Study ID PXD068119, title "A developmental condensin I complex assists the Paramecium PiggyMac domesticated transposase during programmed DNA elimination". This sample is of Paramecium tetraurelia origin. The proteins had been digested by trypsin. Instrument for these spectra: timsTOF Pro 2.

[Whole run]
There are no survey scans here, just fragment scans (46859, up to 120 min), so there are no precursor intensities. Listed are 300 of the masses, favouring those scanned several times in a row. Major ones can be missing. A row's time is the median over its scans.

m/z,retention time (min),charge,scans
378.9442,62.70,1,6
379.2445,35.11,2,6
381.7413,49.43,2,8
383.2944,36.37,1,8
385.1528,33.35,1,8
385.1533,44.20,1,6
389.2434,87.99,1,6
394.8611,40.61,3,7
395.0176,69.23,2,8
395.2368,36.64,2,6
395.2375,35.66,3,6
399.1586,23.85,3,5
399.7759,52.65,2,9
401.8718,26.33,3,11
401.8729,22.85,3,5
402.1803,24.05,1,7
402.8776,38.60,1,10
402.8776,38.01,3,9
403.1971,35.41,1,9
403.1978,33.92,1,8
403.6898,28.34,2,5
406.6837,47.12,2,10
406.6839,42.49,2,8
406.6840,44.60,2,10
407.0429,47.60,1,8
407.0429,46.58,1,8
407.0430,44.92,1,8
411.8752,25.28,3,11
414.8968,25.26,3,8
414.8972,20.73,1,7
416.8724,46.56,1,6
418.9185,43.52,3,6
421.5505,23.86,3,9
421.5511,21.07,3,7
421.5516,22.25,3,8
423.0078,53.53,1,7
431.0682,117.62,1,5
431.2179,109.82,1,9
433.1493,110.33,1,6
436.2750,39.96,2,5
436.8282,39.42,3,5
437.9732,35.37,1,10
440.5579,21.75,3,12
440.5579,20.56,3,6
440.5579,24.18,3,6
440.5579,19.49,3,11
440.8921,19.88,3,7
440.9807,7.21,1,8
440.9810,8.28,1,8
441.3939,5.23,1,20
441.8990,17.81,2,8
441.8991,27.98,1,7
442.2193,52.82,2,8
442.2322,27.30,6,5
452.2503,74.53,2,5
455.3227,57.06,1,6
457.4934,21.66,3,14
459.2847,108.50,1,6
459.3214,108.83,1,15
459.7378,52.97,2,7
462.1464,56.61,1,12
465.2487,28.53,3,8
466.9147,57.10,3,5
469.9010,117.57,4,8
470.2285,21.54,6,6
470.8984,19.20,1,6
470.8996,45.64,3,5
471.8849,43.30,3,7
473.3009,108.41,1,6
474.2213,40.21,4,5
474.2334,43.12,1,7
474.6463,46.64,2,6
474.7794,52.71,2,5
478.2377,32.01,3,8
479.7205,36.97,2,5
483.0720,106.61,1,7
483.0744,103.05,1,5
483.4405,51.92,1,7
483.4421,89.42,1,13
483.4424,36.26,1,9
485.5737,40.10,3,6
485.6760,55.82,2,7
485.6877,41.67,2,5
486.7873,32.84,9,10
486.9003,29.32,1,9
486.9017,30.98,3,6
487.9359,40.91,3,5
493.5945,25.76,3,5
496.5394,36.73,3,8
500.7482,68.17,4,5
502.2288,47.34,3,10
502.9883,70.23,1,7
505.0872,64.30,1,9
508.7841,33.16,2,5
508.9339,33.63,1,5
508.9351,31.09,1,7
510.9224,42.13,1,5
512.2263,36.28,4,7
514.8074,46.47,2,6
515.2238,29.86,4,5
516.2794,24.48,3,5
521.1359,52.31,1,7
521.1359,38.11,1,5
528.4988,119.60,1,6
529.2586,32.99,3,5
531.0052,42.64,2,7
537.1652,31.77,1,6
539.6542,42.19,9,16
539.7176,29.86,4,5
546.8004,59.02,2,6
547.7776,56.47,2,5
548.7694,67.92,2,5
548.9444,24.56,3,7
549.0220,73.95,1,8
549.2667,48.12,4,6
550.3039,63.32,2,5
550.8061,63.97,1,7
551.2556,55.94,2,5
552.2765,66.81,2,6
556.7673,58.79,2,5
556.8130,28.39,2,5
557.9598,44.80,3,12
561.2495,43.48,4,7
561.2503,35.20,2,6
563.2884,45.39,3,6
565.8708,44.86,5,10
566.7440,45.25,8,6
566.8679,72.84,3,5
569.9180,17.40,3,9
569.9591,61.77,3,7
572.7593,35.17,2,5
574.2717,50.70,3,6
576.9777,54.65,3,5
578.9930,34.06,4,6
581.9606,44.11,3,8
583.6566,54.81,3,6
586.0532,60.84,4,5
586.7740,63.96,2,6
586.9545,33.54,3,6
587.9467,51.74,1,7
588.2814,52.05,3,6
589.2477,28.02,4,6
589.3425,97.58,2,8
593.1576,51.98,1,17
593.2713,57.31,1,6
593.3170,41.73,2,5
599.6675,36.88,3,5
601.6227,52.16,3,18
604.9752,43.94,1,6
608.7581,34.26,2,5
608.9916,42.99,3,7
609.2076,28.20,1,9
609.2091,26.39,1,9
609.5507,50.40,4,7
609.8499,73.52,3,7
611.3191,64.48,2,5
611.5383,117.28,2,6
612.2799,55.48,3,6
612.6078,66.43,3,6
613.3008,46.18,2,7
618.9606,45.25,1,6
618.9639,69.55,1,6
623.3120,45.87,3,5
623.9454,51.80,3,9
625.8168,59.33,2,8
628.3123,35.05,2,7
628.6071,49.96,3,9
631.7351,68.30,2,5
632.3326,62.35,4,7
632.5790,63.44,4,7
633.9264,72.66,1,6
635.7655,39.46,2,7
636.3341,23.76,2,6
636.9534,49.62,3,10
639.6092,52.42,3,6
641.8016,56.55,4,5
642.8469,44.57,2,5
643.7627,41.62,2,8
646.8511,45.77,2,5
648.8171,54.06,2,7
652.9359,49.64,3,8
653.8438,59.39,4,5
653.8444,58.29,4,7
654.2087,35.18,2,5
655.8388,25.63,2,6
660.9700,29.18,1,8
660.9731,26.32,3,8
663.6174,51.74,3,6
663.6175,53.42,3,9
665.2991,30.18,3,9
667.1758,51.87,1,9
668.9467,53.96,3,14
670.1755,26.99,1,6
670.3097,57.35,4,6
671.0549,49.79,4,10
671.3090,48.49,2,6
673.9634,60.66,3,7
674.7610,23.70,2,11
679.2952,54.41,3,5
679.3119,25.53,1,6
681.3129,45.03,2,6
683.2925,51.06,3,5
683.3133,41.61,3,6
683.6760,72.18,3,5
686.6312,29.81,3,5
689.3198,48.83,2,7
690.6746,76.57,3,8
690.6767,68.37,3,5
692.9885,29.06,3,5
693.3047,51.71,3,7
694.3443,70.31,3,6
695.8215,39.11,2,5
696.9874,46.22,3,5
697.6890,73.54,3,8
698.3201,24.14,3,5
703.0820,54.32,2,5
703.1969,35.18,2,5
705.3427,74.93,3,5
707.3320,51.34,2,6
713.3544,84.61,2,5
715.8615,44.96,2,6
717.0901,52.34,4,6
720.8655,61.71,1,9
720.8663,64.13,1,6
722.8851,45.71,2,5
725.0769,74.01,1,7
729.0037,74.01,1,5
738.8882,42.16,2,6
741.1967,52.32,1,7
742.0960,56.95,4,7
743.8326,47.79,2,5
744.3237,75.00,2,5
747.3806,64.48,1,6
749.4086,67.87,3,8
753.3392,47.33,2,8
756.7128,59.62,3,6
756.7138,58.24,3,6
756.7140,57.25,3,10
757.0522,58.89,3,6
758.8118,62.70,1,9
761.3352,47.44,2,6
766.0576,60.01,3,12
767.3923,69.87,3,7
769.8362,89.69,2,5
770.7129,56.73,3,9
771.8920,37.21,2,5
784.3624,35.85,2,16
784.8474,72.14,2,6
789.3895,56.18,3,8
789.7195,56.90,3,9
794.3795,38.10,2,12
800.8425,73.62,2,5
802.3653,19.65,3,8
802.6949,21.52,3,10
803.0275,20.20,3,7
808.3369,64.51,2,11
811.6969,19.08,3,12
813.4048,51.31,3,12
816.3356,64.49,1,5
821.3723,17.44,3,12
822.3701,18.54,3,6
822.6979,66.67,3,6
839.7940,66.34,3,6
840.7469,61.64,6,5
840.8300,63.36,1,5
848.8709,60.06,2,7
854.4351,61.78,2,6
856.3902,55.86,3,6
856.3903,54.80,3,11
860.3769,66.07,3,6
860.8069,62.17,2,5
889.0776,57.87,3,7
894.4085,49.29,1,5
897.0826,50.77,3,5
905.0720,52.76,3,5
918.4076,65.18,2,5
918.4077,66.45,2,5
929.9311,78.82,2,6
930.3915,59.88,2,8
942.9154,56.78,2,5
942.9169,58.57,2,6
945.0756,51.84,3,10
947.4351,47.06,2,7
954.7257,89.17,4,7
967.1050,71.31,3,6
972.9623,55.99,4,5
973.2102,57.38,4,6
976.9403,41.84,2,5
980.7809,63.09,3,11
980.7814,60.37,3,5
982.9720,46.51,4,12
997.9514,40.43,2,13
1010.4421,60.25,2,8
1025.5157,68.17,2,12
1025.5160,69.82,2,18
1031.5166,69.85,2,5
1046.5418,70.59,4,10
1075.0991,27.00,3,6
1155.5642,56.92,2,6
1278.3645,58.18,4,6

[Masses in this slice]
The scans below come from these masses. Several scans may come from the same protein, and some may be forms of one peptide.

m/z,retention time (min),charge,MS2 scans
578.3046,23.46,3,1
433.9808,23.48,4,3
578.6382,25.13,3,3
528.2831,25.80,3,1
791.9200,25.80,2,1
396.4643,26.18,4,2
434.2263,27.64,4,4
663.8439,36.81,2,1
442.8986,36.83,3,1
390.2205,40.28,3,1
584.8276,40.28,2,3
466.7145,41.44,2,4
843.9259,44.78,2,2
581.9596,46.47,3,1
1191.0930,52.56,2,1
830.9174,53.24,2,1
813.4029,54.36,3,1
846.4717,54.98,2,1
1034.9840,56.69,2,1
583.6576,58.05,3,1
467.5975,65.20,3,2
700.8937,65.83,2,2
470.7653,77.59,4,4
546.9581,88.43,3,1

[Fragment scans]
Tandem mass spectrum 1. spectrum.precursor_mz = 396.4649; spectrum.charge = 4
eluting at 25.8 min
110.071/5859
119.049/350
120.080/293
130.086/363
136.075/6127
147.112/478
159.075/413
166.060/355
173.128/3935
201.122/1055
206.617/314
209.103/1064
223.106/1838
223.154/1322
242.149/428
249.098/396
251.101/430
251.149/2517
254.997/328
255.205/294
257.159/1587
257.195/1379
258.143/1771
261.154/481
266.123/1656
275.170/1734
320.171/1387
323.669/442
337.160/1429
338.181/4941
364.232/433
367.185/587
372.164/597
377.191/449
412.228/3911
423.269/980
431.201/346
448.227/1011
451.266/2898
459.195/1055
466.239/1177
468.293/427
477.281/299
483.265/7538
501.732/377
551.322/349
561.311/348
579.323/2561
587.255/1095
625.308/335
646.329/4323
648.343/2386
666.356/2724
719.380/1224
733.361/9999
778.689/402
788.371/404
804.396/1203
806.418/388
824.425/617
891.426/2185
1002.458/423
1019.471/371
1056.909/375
ID: LSLHIQSASYAHQK
How sure: 98%
Also possible: -
Source protein: Uncharacterized protein (GSPATT00001876001, A0D718)
Peaks accounted for:
147.112: y1
275.170: y2
412.228: y3
206.617: y3++
483.265: y4
646.329: y5
323.669: y5++
733.361: y6
367.185: y6++
804.396: y7
891.426: y8
201.122: b2
451.266: b4
130.086: y1-NH3
257.159: y2-H2O
258.143: y2-NH3
466.239: y4-NH3
1002.458: y9-NH3
501.732: y9-NH3++
173.128: a2
423.269: a4
159.075: internal-SA
209.103: internal-AH
223.106: internal-SY-CO
223.154: internal-LH-CO
242.149: internal-IQ
251.101: internal-SY
251.149: internal-LH
266.123: internal-HQ
320.171: internal-SLH-H2O
337.160: internal-AHQ
338.181: internal-SLH
364.232: internal-LHI
372.164: internal-YAH
459.195: internal-SYAH
110.071: imm(H)
136.075: imm(Y)

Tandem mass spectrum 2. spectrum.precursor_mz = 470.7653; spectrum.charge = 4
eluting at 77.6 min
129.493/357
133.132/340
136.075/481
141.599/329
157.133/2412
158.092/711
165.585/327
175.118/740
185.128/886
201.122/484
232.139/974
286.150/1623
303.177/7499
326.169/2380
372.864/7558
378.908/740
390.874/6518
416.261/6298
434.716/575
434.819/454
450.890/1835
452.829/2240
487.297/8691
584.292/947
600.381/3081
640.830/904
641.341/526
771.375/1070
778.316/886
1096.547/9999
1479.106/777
ID: LKDHYNPIDIALAIAGR
How sure: 99%
Also possible: -
Source protein: Uncharacterized protein (GSPATT00001876001, A0D718)
Peaks accounted for:
175.118: y1
232.139: y2
303.177: y3
416.261: y4
487.297: y5
600.381: y6
771.375: b6
434.716: b7++
1096.547: b9
640.830: b11++
158.092: y1-NH3
286.150: y3-NH3
157.133: internal-IA-CO
185.128: internal-IA
326.169: internal-PID
136.075: imm(Y)

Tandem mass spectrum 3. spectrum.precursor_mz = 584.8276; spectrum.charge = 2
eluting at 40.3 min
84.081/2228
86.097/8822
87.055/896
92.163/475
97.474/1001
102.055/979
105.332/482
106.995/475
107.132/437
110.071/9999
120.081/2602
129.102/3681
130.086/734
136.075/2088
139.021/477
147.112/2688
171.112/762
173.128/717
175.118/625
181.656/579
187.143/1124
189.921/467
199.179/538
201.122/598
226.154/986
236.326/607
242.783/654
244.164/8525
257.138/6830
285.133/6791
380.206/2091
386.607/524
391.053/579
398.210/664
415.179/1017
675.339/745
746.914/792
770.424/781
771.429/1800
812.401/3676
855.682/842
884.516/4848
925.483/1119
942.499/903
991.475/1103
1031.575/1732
ID: HFLNSVNLPK
How sure: 99%
Also possible: -
Source protein: Uncharacterized protein (GSPATT00001876001, A0D718)
Peaks accounted for:
147.112: y1
244.164: y2
771.429: y7
884.516: y8
1031.575: y9
285.133: b2
812.401: b7
925.483: b8
129.102: y1-H2O
130.086: y1-NH3
226.154: y2-H2O
380.206: b3-H2O
257.138: a2
84.081: imm(K-NH3)
86.097: imm(L/I)
87.055: imm(N)
110.071: imm(H)
120.081: imm(F)

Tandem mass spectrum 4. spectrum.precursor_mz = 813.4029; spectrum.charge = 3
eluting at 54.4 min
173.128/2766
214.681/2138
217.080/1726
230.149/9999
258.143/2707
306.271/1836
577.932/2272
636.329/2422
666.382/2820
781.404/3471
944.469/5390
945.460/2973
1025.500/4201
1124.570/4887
ID: [Carbamidomethyl]-TVLQHPEYVNQQYDTSFIAK
How sure: 30%
Also possible: other [70%]
Source protein: Uncharacterized protein (GSPATT00001876001, A0D718), if the peptide is right
Peaks accounted for:
666.382: y6
781.404: y7
944.469: y8
258.143: b2
1025.500: b8
1124.570: b9
230.149: a2
217.080: internal-DT

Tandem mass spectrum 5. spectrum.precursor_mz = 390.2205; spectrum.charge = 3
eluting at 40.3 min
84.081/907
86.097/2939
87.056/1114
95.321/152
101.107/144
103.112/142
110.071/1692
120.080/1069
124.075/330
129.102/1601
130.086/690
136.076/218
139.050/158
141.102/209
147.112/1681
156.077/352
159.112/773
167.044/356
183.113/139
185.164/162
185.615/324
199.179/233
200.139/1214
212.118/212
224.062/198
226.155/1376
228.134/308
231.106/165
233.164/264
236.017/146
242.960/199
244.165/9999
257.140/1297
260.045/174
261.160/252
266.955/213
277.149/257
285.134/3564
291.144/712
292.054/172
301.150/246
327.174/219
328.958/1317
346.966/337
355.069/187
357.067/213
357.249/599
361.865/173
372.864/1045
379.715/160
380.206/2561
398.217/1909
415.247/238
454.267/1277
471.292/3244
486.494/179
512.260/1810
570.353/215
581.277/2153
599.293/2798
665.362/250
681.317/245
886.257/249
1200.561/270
The same neutral mass as scan 3, in a different charge state and at about the same time. Shared peaks include that scan's b2, y1 and y2.
ID: HFLNSVNLPK
How sure: 99%
Also possible: -
Source protein: Uncharacterized protein (GSPATT00001876001, A0D718)
Peaks accounted for:
147.112: y1
244.165: y2
357.249: y3
471.292: y4
285.134: b2
398.217: b3
512.260: b4
599.293: b5
129.102: y1-H2O
130.086: y1-NH3
226.155: y2-H2O
454.267: y4-NH3
380.206: b3-H2O
581.277: b5-H2O
291.144: b5-H2O++
257.140: a2
200.139: internal-LN-CO
228.134: internal-LN
233.164: internal-FL-CO
261.160: internal-FL
301.150: internal-NSV
84.081: imm(K-NH3)
86.097: imm(L/I)
87.056: imm(N)
101.107: imm(K)
110.071: imm(H)
120.080: imm(F)

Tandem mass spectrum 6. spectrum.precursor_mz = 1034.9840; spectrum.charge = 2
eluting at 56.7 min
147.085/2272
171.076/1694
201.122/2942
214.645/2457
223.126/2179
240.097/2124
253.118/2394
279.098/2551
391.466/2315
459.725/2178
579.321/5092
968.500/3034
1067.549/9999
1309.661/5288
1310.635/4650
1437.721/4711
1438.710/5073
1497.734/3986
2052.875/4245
ID: TVLQHPEYVNQQYDTSF
How sure: 90%
Also possible: -
Source protein: Uncharacterized protein (GSPATT00001876001, A0D718)
Peaks accounted for:
253.118: y2
201.122: b2
579.321: b5
968.500: b8
1067.549: b9
1309.661: b11
1437.721: b12
279.098: internal-YD

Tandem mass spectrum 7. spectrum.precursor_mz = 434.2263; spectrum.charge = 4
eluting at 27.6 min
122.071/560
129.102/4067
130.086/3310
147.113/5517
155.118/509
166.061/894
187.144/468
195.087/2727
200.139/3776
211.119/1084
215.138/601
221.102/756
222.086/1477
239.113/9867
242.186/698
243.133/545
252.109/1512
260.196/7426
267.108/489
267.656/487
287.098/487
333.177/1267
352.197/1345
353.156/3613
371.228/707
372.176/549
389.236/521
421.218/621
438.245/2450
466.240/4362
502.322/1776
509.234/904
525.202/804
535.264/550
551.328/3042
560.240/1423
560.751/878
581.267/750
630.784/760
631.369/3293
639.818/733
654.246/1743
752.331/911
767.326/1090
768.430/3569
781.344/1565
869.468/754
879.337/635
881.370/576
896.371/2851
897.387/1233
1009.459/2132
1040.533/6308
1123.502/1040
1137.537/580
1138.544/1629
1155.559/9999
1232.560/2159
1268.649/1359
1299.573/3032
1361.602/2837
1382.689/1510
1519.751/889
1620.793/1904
ID: ITHNIN[Deamidated]GNTHELEIK
How sure: 95%
Also possible: -
Source protein: Uncharacterized protein (GSPATT00001876001, A0D718)
Peaks accounted for:
147.113: y1
260.196: y2
389.236: y3
502.322: y4
631.369: y5
768.430: y6
869.468: y7
1040.533: y9
1155.559: y10
1268.649: y11
1382.689: y12
1519.751: y13
1620.793: y14
215.138: b2
352.197: b3
466.240: b4
1232.560: b11
129.102: y1-H2O
130.086: y1-NH3
242.186: y2-H2O
371.228: y3-H2O
1138.544: y10-NH3
187.144: a2
438.245: a4
211.119: internal-TH-CO
221.102: internal-TH-H2O
239.113: internal-TH
243.133: internal-EL
252.109: internal-HN
267.108: internal-HE
287.098: internal-N[Deamidated]GN
353.156: internal-THN
372.176: internal-ELE
509.234: internal-HELE

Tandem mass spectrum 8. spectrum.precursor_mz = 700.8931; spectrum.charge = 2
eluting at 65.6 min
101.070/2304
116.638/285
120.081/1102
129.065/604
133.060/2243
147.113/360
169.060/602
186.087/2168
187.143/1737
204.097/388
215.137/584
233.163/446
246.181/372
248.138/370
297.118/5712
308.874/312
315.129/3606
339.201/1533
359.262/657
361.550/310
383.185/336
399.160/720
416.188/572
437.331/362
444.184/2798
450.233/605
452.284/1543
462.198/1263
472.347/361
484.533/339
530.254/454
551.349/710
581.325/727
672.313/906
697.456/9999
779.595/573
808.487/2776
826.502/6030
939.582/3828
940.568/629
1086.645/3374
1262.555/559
ID: EGQFIEPGALIVK
How sure: 99%
Also possible: -
Source protein: Uncharacterized protein (GSPATT00001876001, A0D718)
Peaks accounted for:
147.113: y1
246.181: y2
359.262: y3
472.347: y4
697.456: y7
826.502: y8
939.582: y9
1086.645: y10
315.129: b3
462.198: b4
808.487: y8-H2O
169.060: b2-H2O
297.118: b3-H2O
444.184: b4-H2O
129.065: internal-GA
186.087: internal-GQ
339.201: internal-PGAL
452.284: internal-PGALI
551.349: internal-PGALIV
101.070: imm(Q)
120.081: imm(F)

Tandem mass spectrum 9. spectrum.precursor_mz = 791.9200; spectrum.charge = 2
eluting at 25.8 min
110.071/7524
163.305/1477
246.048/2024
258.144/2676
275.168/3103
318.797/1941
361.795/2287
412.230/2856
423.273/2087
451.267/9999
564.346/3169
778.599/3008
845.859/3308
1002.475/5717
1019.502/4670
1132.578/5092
The same neutral mass as scan 1, at another charge and at about the same time. The peaks in common include scan 1's b4, y2 and y3.
ID: LSLHIQSASYAHQK
How sure: 90%
Also possible: -
Source protein: Uncharacterized protein (GSPATT00001876001, A0D718)
Peaks accounted for:
275.168: y2
412.230: y3
1019.502: y9
1132.578: y10
451.267: b4
564.346: b5
258.144: y2-NH3
1002.475: y9-NH3
423.273: a4
110.071: imm(H)

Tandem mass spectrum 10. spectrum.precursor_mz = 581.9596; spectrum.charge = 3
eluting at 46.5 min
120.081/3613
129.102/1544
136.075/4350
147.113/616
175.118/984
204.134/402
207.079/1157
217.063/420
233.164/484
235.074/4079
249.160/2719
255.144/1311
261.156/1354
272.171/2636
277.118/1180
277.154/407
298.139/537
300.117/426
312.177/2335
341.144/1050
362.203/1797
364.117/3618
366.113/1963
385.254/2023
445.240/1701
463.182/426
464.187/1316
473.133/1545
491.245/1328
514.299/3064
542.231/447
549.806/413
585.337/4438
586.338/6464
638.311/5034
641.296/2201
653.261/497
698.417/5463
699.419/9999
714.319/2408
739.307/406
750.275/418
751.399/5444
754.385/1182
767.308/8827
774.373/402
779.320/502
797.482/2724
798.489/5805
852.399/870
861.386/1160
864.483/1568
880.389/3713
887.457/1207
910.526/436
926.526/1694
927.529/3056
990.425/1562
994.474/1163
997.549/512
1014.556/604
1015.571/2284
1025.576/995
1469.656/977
ID: SQEH[Carbamidomethyl]NNLLIFETNK
How sure: 35%
Also possible: SQE[Carbamidomethyl]HNNLLIFETNK [20%]; [Carbamidomethyl]-SQEHNNLLIFETNK [15%]; other [30%]
Source protein: Uncharacterized protein (GSPATT00001876001, A0D718), if the peptide is right
Peaks accounted for under the best match:
147.113: y1
261.156: y2
362.203: y3
491.245: y4
638.311: y5
751.399: y6
864.483: y7
653.261: b5
767.308: b6
880.389: b7
129.102: y1-H2O
750.275: b6-NH3
739.307: a6
852.399: a7
120.081: imm(F)

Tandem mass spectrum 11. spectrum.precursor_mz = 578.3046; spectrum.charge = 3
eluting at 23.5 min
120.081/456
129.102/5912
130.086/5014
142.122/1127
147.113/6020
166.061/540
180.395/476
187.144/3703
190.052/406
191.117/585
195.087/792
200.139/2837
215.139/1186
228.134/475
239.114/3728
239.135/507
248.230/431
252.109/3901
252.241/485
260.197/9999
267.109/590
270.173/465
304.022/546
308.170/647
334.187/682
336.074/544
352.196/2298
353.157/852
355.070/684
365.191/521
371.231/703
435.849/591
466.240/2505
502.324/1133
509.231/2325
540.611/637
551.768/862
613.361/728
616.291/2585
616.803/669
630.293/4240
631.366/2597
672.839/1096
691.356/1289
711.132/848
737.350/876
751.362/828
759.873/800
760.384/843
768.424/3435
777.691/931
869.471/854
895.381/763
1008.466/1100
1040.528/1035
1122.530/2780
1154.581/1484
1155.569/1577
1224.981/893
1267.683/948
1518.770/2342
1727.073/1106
Relative to scan 7, the neutral mass is about 0.98 Da lighter. Shared peaks include that scan's b4, y1, y2, y4, y5, y6, y7 and y9. Shifted by that mass: scan 7's y10 to 1154.581, y11 to 1267.683, y13 to 1518.770.
ID: ITHNINGNTHELEIK
How sure: 99%
Also possible: -
Source protein: Uncharacterized protein (GSPATT00001876001, A0D718)
Peaks accounted for:
147.113: y1
260.197: y2
502.324: y4
631.366: y5
768.424: y6
869.471: y7
1040.528: y9
1154.581: y10
1267.683: y11
691.356: y12++
1518.770: y13
759.873: y13++
540.611: y14+++
215.139: b2
352.196: b3
466.240: b4
551.768: b10++
616.291: b11++
672.839: b12++
737.350: b13++
129.102: y1-H2O
130.086: y1-NH3
371.231: y3-H2O
613.361: y5-H2O
751.362: y13-NH3++
334.187: b3-H2O
187.144: a2
200.139: internal-NI-CO
228.134: internal-NI
239.114: internal-TH
252.109: internal-HN
267.109: internal-HE
353.157: internal-THN
365.191: internal-HNI
509.231: internal-HELE

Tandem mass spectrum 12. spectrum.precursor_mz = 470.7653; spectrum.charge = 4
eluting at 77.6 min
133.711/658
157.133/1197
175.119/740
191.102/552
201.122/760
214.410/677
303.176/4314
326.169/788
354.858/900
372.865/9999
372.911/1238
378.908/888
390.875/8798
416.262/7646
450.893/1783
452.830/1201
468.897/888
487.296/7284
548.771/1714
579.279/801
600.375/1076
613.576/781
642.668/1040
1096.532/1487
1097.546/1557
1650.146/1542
Same precursor as scan 2 and at about the same time. Shared peaks include scan 2's b9, y1, y3, y4, y5 and y6.
ID: LKDHYNPIDIALAIAGR
How sure: 90%
Also possible: -
Source protein: Uncharacterized protein (GSPATT00001876001, A0D718)
Peaks accounted for:
175.119: y1
303.176: y3
416.262: y4
487.296: y5
600.375: y6
1096.532: b9
548.771: b9++
326.169: internal-PID

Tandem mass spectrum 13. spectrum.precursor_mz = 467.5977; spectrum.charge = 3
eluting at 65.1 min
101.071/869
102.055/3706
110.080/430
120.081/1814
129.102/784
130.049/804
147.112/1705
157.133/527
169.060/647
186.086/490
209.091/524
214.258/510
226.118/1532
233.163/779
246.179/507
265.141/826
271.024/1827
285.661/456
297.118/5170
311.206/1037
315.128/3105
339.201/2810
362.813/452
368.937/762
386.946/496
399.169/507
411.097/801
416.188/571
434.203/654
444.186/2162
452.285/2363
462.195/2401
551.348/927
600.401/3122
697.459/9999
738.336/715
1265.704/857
The same neutral mass as scan 8, in a different charge state and at about the same time. The peaks in common include that scan's b3, b4, y1, y2 and y7.
ID: EGQFIEPGALIVK
How sure: 99%
Also possible: -
Source protein: Uncharacterized protein (GSPATT00001876001, A0D718)
Peaks accounted for:
147.112: y1
246.179: y2
600.401: y6
697.459: y7
315.128: b3
462.195: b4
129.102: y1-H2O
169.060: b2-H2O
297.118: b3-H2O
444.186: b4-H2O
102.055: a1
434.203: a4
186.086: internal-GQ
226.118: internal-PGA
339.201: internal-PGAL
452.285: internal-PGALI
551.348: internal-PGALIV
101.071: imm(Q)
120.081: imm(F)

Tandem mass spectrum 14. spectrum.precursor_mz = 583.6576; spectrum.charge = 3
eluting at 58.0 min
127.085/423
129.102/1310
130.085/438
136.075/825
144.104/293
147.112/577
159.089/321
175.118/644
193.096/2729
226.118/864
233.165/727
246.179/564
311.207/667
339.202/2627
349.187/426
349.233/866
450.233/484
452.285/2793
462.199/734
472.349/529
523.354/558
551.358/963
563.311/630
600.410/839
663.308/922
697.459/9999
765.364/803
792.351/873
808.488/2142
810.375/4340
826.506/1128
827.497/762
Compared with scan 8, this peptide measures about 348.18 Da heavier. The peaks in common include scan 8's y1, y2, y4, y7 and y8. Moved by the same mass: scan 8's b3 to 663.308 (b5 here), b4 to 810.375 (b6 here).
ID: [Carbamidomethyl]-YKEGQFIEPGALIVK
How sure: 65%
Also possible: other [35%]
Source protein: Uncharacterized protein (GSPATT00001876001, A0D718), if the peptide is right
Peaks accounted for:
147.112: y1
246.179: y2
472.349: y4
600.410: y6
697.459: y7
349.233: y7++
826.506: y8
349.187: b2
663.308: b5
810.375: b6
129.102: y1-H2O
130.085: y1-NH3
808.488: y8-H2O
193.096: a1
450.233: a3
226.118: internal-PGA
339.202: internal-PGAL
452.285: internal-PGALI
462.199: internal-EGQF
136.075: imm(Y)

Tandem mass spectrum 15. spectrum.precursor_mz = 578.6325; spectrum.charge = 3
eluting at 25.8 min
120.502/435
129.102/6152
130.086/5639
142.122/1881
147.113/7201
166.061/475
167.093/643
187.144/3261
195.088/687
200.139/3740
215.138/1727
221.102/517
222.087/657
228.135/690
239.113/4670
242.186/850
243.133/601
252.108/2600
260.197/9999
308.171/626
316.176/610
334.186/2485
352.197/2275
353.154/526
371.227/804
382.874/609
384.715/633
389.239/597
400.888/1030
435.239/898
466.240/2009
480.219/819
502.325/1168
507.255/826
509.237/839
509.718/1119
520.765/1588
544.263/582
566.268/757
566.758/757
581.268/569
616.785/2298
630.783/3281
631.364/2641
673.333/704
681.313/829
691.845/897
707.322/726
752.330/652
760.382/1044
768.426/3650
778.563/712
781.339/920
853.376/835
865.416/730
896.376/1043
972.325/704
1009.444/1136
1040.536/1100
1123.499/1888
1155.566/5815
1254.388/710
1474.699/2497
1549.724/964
Same neutral mass as scan 7, in a different charge state, but 2 min earlier. The peaks in common include that scan's y1, y2, y3, y4, y5, y6, y9 and y10.
ID: ITHNIN[Deamidated]GNTHELEIK
How sure: 99%
Also possible: -
Source protein: Uncharacterized protein (GSPATT00001876001, A0D718)
Peaks accounted for:
147.113: y1
260.197: y2
389.239: y3
502.325: y4
631.364: y5
768.426: y6
384.715: y6++
435.239: y7++
1040.536: y9
520.765: y9++
1155.566: y10
691.845: y12++
760.382: y13++
507.255: y13+++
215.138: b2
352.197: b3
466.240: b4
865.416: b8
616.785: b11++
673.333: b12++
1474.699: b13
129.102: y1-H2O
130.086: y1-NH3
242.186: y2-H2O
371.227: y3-H2O
334.186: b3-H2O
187.144: a2
200.139: internal-NI-CO
221.102: internal-TH-H2O
228.135: internal-NI
239.113: internal-TH
243.133: internal-EL
252.108: internal-HN
353.154: internal-THN
480.219: internal-HNIN[Deamidated]
509.237: internal-HELE

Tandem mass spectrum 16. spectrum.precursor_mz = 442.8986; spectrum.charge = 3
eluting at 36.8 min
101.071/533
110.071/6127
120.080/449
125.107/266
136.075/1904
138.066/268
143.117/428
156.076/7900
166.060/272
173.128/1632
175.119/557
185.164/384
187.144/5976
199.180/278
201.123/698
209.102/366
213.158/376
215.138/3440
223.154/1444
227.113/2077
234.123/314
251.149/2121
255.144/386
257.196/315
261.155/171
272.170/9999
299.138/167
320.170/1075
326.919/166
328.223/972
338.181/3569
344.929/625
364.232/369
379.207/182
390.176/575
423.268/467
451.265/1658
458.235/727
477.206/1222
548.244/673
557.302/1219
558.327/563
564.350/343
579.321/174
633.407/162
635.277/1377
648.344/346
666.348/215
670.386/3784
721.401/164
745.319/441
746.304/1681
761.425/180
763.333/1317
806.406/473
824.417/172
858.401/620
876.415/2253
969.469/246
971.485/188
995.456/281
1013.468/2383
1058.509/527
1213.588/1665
Relative to scan 9, the neutral mass is about 256.15 Da lighter. Shared peaks include scan 9's b4 and b5. Shifted by that mass: scan 9's y3 to 156.076 (y1 here), y9 to 763.333 (y7 here), y10 to 876.415 (y8 here).
ID: LSLHIQSASYAH
How sure: 99%
Also possible: -
Source protein: Uncharacterized protein (GSPATT00001876001, A0D718)
Peaks accounted for:
156.076: y1
227.113: y2
390.176: y3
477.206: y4
548.244: y5
635.277: y6
763.333: y7
876.415: y8
1013.468: y9
1213.588: y11
201.123: b2
451.265: b4
564.350: b5
138.066: y1-H2O
209.102: y2-H2O
745.319: y7-H2O
746.304: y7-NH3
858.401: y8-H2O
995.456: y9-H2O
761.425: b7-H2O
173.128: a2
423.268: a4
223.154: internal-LH-CO
251.149: internal-LH
320.170: internal-SLH-H2O
338.181: internal-SLH
364.232: internal-LHI
379.207: internal-HIQ
101.071: imm(Q)
110.071: imm(H)
136.075: imm(Y)

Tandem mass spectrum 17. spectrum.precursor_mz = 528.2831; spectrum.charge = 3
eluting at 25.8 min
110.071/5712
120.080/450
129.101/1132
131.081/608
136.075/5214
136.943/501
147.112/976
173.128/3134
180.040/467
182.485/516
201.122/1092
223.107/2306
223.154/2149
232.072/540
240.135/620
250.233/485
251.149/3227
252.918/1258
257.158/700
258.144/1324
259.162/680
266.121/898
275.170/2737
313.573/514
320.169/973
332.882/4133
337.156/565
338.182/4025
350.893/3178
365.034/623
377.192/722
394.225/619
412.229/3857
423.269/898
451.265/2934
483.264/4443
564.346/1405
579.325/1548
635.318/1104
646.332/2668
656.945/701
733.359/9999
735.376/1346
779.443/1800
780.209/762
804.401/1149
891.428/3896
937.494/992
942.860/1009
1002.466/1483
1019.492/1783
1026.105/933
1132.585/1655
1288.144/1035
Same neutral mass as scan 9, in a different charge state and at about the same time. Shared peaks include scan 9's b4, b5, y2, y3, y9 and y10.
ID: LSLHIQSASYAHQK
How sure: 99%
Also possible: -
Source protein: Uncharacterized protein (GSPATT00001876001, A0D718)
Peaks accounted for:
147.112: y1
275.170: y2
412.229: y3
483.264: y4
646.332: y5
733.359: y6
804.401: y7
891.428: y8
1019.492: y9
1132.585: y10
635.318: y11++
735.376: y13++
201.122: b2
451.265: b4
564.346: b5
779.443: b7
937.494: b9
129.101: y1-H2O
257.158: y2-H2O
258.144: y2-NH3
1002.466: y9-NH3
173.128: a2
423.269: a4
223.154: internal-LH-CO
251.149: internal-LH
266.121: internal-HQ
320.169: internal-SLH-H2O
338.182: internal-SLH
110.071: imm(H)
136.075: imm(Y)

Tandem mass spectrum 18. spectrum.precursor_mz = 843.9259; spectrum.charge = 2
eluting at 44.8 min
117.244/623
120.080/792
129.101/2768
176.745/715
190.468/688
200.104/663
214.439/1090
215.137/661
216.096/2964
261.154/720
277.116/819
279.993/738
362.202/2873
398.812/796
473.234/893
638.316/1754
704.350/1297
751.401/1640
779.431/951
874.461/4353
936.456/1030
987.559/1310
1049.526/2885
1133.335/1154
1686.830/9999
ID: SQEHNNLLIFETNK
How sure: 90%
Also possible: -
Source protein: Uncharacterized protein (GSPATT00001876001, A0D718)
Peaks accounted for:
261.154: y2
362.202: y3
638.316: y5
751.401: y6
216.096: b2
936.456: b8
1049.526: b9
129.101: y1-H2O
473.234: y4-H2O
1686.830: parent
120.080: imm(F)

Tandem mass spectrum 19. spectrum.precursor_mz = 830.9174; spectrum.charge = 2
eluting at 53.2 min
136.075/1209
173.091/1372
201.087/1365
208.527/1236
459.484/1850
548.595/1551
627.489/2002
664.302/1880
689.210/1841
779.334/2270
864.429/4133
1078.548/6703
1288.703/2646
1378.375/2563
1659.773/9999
ID: AEGDPITITVSSDEVK
How sure: 90%
Also possible: -
Source protein: Uncharacterized protein (GSPATT00001876001, A0D718)
Peaks accounted for:
664.302: y6
864.429: y8
1078.548: y10
1288.703: y12
201.087: b2
173.091: a2

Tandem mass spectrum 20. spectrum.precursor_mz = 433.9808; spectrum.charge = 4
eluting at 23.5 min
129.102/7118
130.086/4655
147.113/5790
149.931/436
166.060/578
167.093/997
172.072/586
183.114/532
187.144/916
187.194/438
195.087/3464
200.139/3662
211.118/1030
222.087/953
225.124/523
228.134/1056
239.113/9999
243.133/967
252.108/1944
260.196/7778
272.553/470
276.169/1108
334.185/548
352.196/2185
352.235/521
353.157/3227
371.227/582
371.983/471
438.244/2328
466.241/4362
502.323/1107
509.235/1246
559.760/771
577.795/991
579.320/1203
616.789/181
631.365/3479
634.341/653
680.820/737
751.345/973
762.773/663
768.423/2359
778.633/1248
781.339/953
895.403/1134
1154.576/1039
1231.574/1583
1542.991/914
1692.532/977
Same neutral mass as scan 11, at another charge and at about the same time. Recurring here: that scan's b3, b4, y1, y2, y4, y5, y6 and y10.
ID: ITHNINGNTHELEIK
How sure: 99%
Also possible: -
Source protein: Uncharacterized protein (GSPATT00001876001, A0D718)
Peaks accounted for:
147.113: y1
260.196: y2
502.323: y4
631.365: y5
768.423: y6
1154.576: y10
577.795: y10++
634.341: y11++
352.196: b3
466.241: b4
579.320: b5
1231.574: b11
129.102: y1-H2O
130.086: y1-NH3
371.227: y3-H2O
334.185: b3-H2O
187.144: a2
438.244: a4
172.072: internal-NG
200.139: internal-NI-CO
211.118: internal-TH-CO
225.124: internal-EL-H2O
228.134: internal-NI
239.113: internal-TH
243.133: internal-EL
252.108: internal-HN
353.157: internal-THN
509.235: internal-HELE

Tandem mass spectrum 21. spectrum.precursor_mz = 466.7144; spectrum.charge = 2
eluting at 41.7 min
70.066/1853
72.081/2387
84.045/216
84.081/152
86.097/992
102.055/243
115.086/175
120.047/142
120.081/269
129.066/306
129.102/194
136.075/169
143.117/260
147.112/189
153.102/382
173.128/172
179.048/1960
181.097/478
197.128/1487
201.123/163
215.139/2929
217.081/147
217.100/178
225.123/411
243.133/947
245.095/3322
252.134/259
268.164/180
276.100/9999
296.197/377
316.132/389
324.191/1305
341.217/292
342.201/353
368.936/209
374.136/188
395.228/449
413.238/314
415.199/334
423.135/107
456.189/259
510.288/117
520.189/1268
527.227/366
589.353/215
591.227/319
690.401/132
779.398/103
ID: EIVAPM[Oxidation]PC[Carbamidomethyl]
How sure: 99%
Also possible: -
Source protein: Uncharacterized protein (GSPATT00001876001, A0D718)
Peaks accounted for:
179.048: y1
276.100: y2
423.135: y3
520.189: y4
591.227: y5
243.133: b2
342.201: b3
413.238: b4
510.288: b5
456.189: y4-CH4SO
527.227: y5-CH4SO
225.123: b2-H2O
324.191: b3-H2O
395.228: b4-H2O
102.055: a1
215.139: a2
217.100: internal-PM[Oxidation]-CO
245.095: internal-PM[Oxidation]
268.164: internal-VAP
316.132: internal-APM[Oxidation]
415.199: internal-VAPM[Oxidation]
70.066: imm(P)
72.081: imm(V)
84.045: imm(E-H2O)
86.097: imm(L/I)

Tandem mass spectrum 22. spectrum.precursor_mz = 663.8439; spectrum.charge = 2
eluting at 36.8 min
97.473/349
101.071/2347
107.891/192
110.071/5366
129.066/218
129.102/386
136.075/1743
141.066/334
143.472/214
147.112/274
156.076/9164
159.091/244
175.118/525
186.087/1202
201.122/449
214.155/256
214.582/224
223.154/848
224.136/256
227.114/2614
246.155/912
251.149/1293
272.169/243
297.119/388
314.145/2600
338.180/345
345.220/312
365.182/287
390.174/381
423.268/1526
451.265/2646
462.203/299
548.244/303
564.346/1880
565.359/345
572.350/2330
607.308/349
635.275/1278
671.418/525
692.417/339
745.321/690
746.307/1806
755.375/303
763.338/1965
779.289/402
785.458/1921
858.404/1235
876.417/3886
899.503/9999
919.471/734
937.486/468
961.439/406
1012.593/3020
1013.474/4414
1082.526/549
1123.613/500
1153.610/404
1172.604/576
Same neutral mass as scan 16, at another charge and at about the same time. Shared peaks include that scan's y1, y2, y3, y5, y6, y7, y8 and y9.
ID: LSLHIQSASYAH
How sure: 99%
Also possible: -
Source protein: Uncharacterized protein (GSPATT00001876001, A0D718)
Peaks accounted for:
156.076: y1
227.114: y2
390.174: y3
548.244: y5
635.275: y6
763.338: y7
876.417: y8
1013.474: y9
607.308: y11++
201.122: b2
451.265: b4
564.346: b5
745.321: y7-H2O
746.307: y7-NH3
858.404: y8-H2O
1153.610: b11-H2O
423.268: a4
223.154: internal-LH-CO
251.149: internal-LH
338.180: internal-SLH
101.071: imm(Q)
110.071: imm(H)
136.075: imm(Y)

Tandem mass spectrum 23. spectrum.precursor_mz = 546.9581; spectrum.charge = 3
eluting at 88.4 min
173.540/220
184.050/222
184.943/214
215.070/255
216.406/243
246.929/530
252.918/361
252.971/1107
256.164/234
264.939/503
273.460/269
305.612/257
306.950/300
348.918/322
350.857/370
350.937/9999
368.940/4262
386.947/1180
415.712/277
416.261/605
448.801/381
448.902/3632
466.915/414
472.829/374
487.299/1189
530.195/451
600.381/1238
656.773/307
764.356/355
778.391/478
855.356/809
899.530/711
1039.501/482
Against scan 2, the neutral mass is about 241.18 Da lighter. Recurring here: scan 2's y4, y5 and y6. Shifted by that mass: that scan's b6 to 530.195 (b4 here), b9 to 855.356 (b7 here).
ID: DHYNPIDIALAIAGR
How sure: 90%
Also possible: -
Source protein: Uncharacterized protein (GSPATT00001876001, A0D718)
Peaks accounted for:
416.261: y4
487.299: y5
600.381: y6
899.530: y9
530.195: b4
855.356: b7
1039.501: b9
305.612: b5-NH3++

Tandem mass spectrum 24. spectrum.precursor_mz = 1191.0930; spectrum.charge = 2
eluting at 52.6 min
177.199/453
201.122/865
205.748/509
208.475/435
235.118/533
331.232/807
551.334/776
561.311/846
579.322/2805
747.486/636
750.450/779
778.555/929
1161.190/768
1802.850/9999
ID: TVLQHPEYVNQQYDTSFIAK
How sure: 60%
Also possible: other [40%]
Source protein: Uncharacterized protein (GSPATT00001876001, A0D718), if the peptide is right
Peaks accounted for:
331.232: y3
1802.850: y15
201.122: b2
579.322: b5
561.311: b5-H2O
551.334: a5
235.118: internal-HP

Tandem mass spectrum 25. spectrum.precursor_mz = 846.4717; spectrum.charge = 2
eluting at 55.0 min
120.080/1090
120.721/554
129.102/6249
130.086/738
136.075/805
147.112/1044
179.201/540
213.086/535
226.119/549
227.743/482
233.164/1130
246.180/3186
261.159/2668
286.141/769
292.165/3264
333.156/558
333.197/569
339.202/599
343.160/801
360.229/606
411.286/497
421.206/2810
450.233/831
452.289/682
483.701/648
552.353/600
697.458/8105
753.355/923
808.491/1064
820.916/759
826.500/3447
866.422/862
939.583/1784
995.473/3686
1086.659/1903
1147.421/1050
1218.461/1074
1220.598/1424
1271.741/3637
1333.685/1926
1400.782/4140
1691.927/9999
Relative to scan 8, this peptide measures about 291.16 Da heavier. The peaks in common include scan 8's y1, y2, y7, y8, y9 and y10. Moved by the same mass: scan 8's b4 to 753.355 (b6 here).
ID: YKEGQFIEPGALIVK
How sure: 99%
Also possible: -
Source protein: Uncharacterized protein (GSPATT00001876001, A0D718)
Peaks accounted for:
147.112: y1
246.180: y2
697.458: y7
826.500: y8
939.583: y9
1086.659: y10
1271.741: y12
1400.782: y13
292.165: b2
421.206: b3
753.355: b6
995.473: b8
1220.598: b11
1333.685: b12
129.102: y1-H2O
130.086: y1-NH3
808.491: y8-H2O
1691.927: parent
226.119: internal-PGA
233.164: internal-FI-CO
261.159: internal-FI
333.156: internal-GQF
339.202: internal-PGAL
452.289: internal-PGALI
120.080: imm(F)
136.075: imm(Y)

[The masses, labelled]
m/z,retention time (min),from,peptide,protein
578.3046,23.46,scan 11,ITHNINGNTHELEIK,Uncharacterized protein (A0D718)
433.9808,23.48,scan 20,ITHNINGNTHELEIK,Uncharacterized protein (A0D718)
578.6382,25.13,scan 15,ITHNIN[Deamidated]GNTHELEIK,Uncharacterized protein (A0D718)
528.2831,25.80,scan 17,LSLHIQSASYAHQK,Uncharacterized protein (A0D718)
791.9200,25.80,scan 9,LSLHIQSASYAHQK,Uncharacterized protein (A0D718)
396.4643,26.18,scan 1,LSLHIQSASYAHQK,Uncharacterized protein (A0D718)
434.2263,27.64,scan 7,ITHNIN[Deamidated]GNTHELEIK,Uncharacterized protein (A0D718)
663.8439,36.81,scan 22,LSLHIQSASYAH,Uncharacterized protein (A0D718)
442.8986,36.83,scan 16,LSLHIQSASYAH,Uncharacterized protein (A0D718)
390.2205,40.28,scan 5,HFLNSVNLPK,Uncharacterized protein (A0D718)
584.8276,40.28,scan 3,HFLNSVNLPK,Uncharacterized protein (A0D718)
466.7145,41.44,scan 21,EIVAPM[Oxidation]PC[Carbamidomethyl],Uncharacterized protein (A0D718)
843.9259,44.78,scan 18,SQEHNNLLIFETNK,Uncharacterized protein (A0D718)
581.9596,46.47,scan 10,SQEH[Carbamidomethyl]NNLLIFETNK (only a guess),"Uncharacterized protein (A0D718), if the peptide is right"
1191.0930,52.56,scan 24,TVLQHPEYVNQQYDTSFIAK (uncertain),"Uncharacterized protein (A0D718), if the peptide is right"
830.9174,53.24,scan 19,AEGDPITITVSSDEVK,Uncharacterized protein (A0D718)
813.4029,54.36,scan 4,[Carbamidomethyl]-TVLQHPEYVNQQYDTSFIAK (only a guess),"Uncharacterized protein (A0D718), if the peptide is right"
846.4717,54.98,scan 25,YKEGQFIEPGALIVK,Uncharacterized protein (A0D718)
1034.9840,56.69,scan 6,TVLQHPEYVNQQYDTSF,Uncharacterized protein (A0D718)
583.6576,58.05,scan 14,[Carbamidomethyl]-YKEGQFIEPGALIVK (uncertain),"Uncharacterized protein (A0D718), if the peptide is right"
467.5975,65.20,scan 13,EGQFIEPGALIVK,Uncharacterized protein (A0D718)
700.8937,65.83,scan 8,EGQFIEPGALIVK,Uncharacterized protein (A0D718)
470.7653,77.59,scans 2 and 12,LKDHYNPIDIALAIAGR,Uncharacterized protein (A0D718)
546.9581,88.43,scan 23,DHYNPIDIALAIAGR,Uncharacterized protein (A0D718)

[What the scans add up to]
- Scans 1, 2, 3, 5, 6, 7, 8, 9, 11, 12, 13, 15, 16, 17, 18, 19, 20, 21, 22, 23 and 25: 12 peptides of Uncharacterized protein (GSPATT00001876001, A0D718). These scans cover residues 427-443, 454-480, 495-508, 512-526, 538-551, 569-584, 598-605 and 649-663 of its 665 residues. Scans 4, 10, 14 and 24 may belong here too.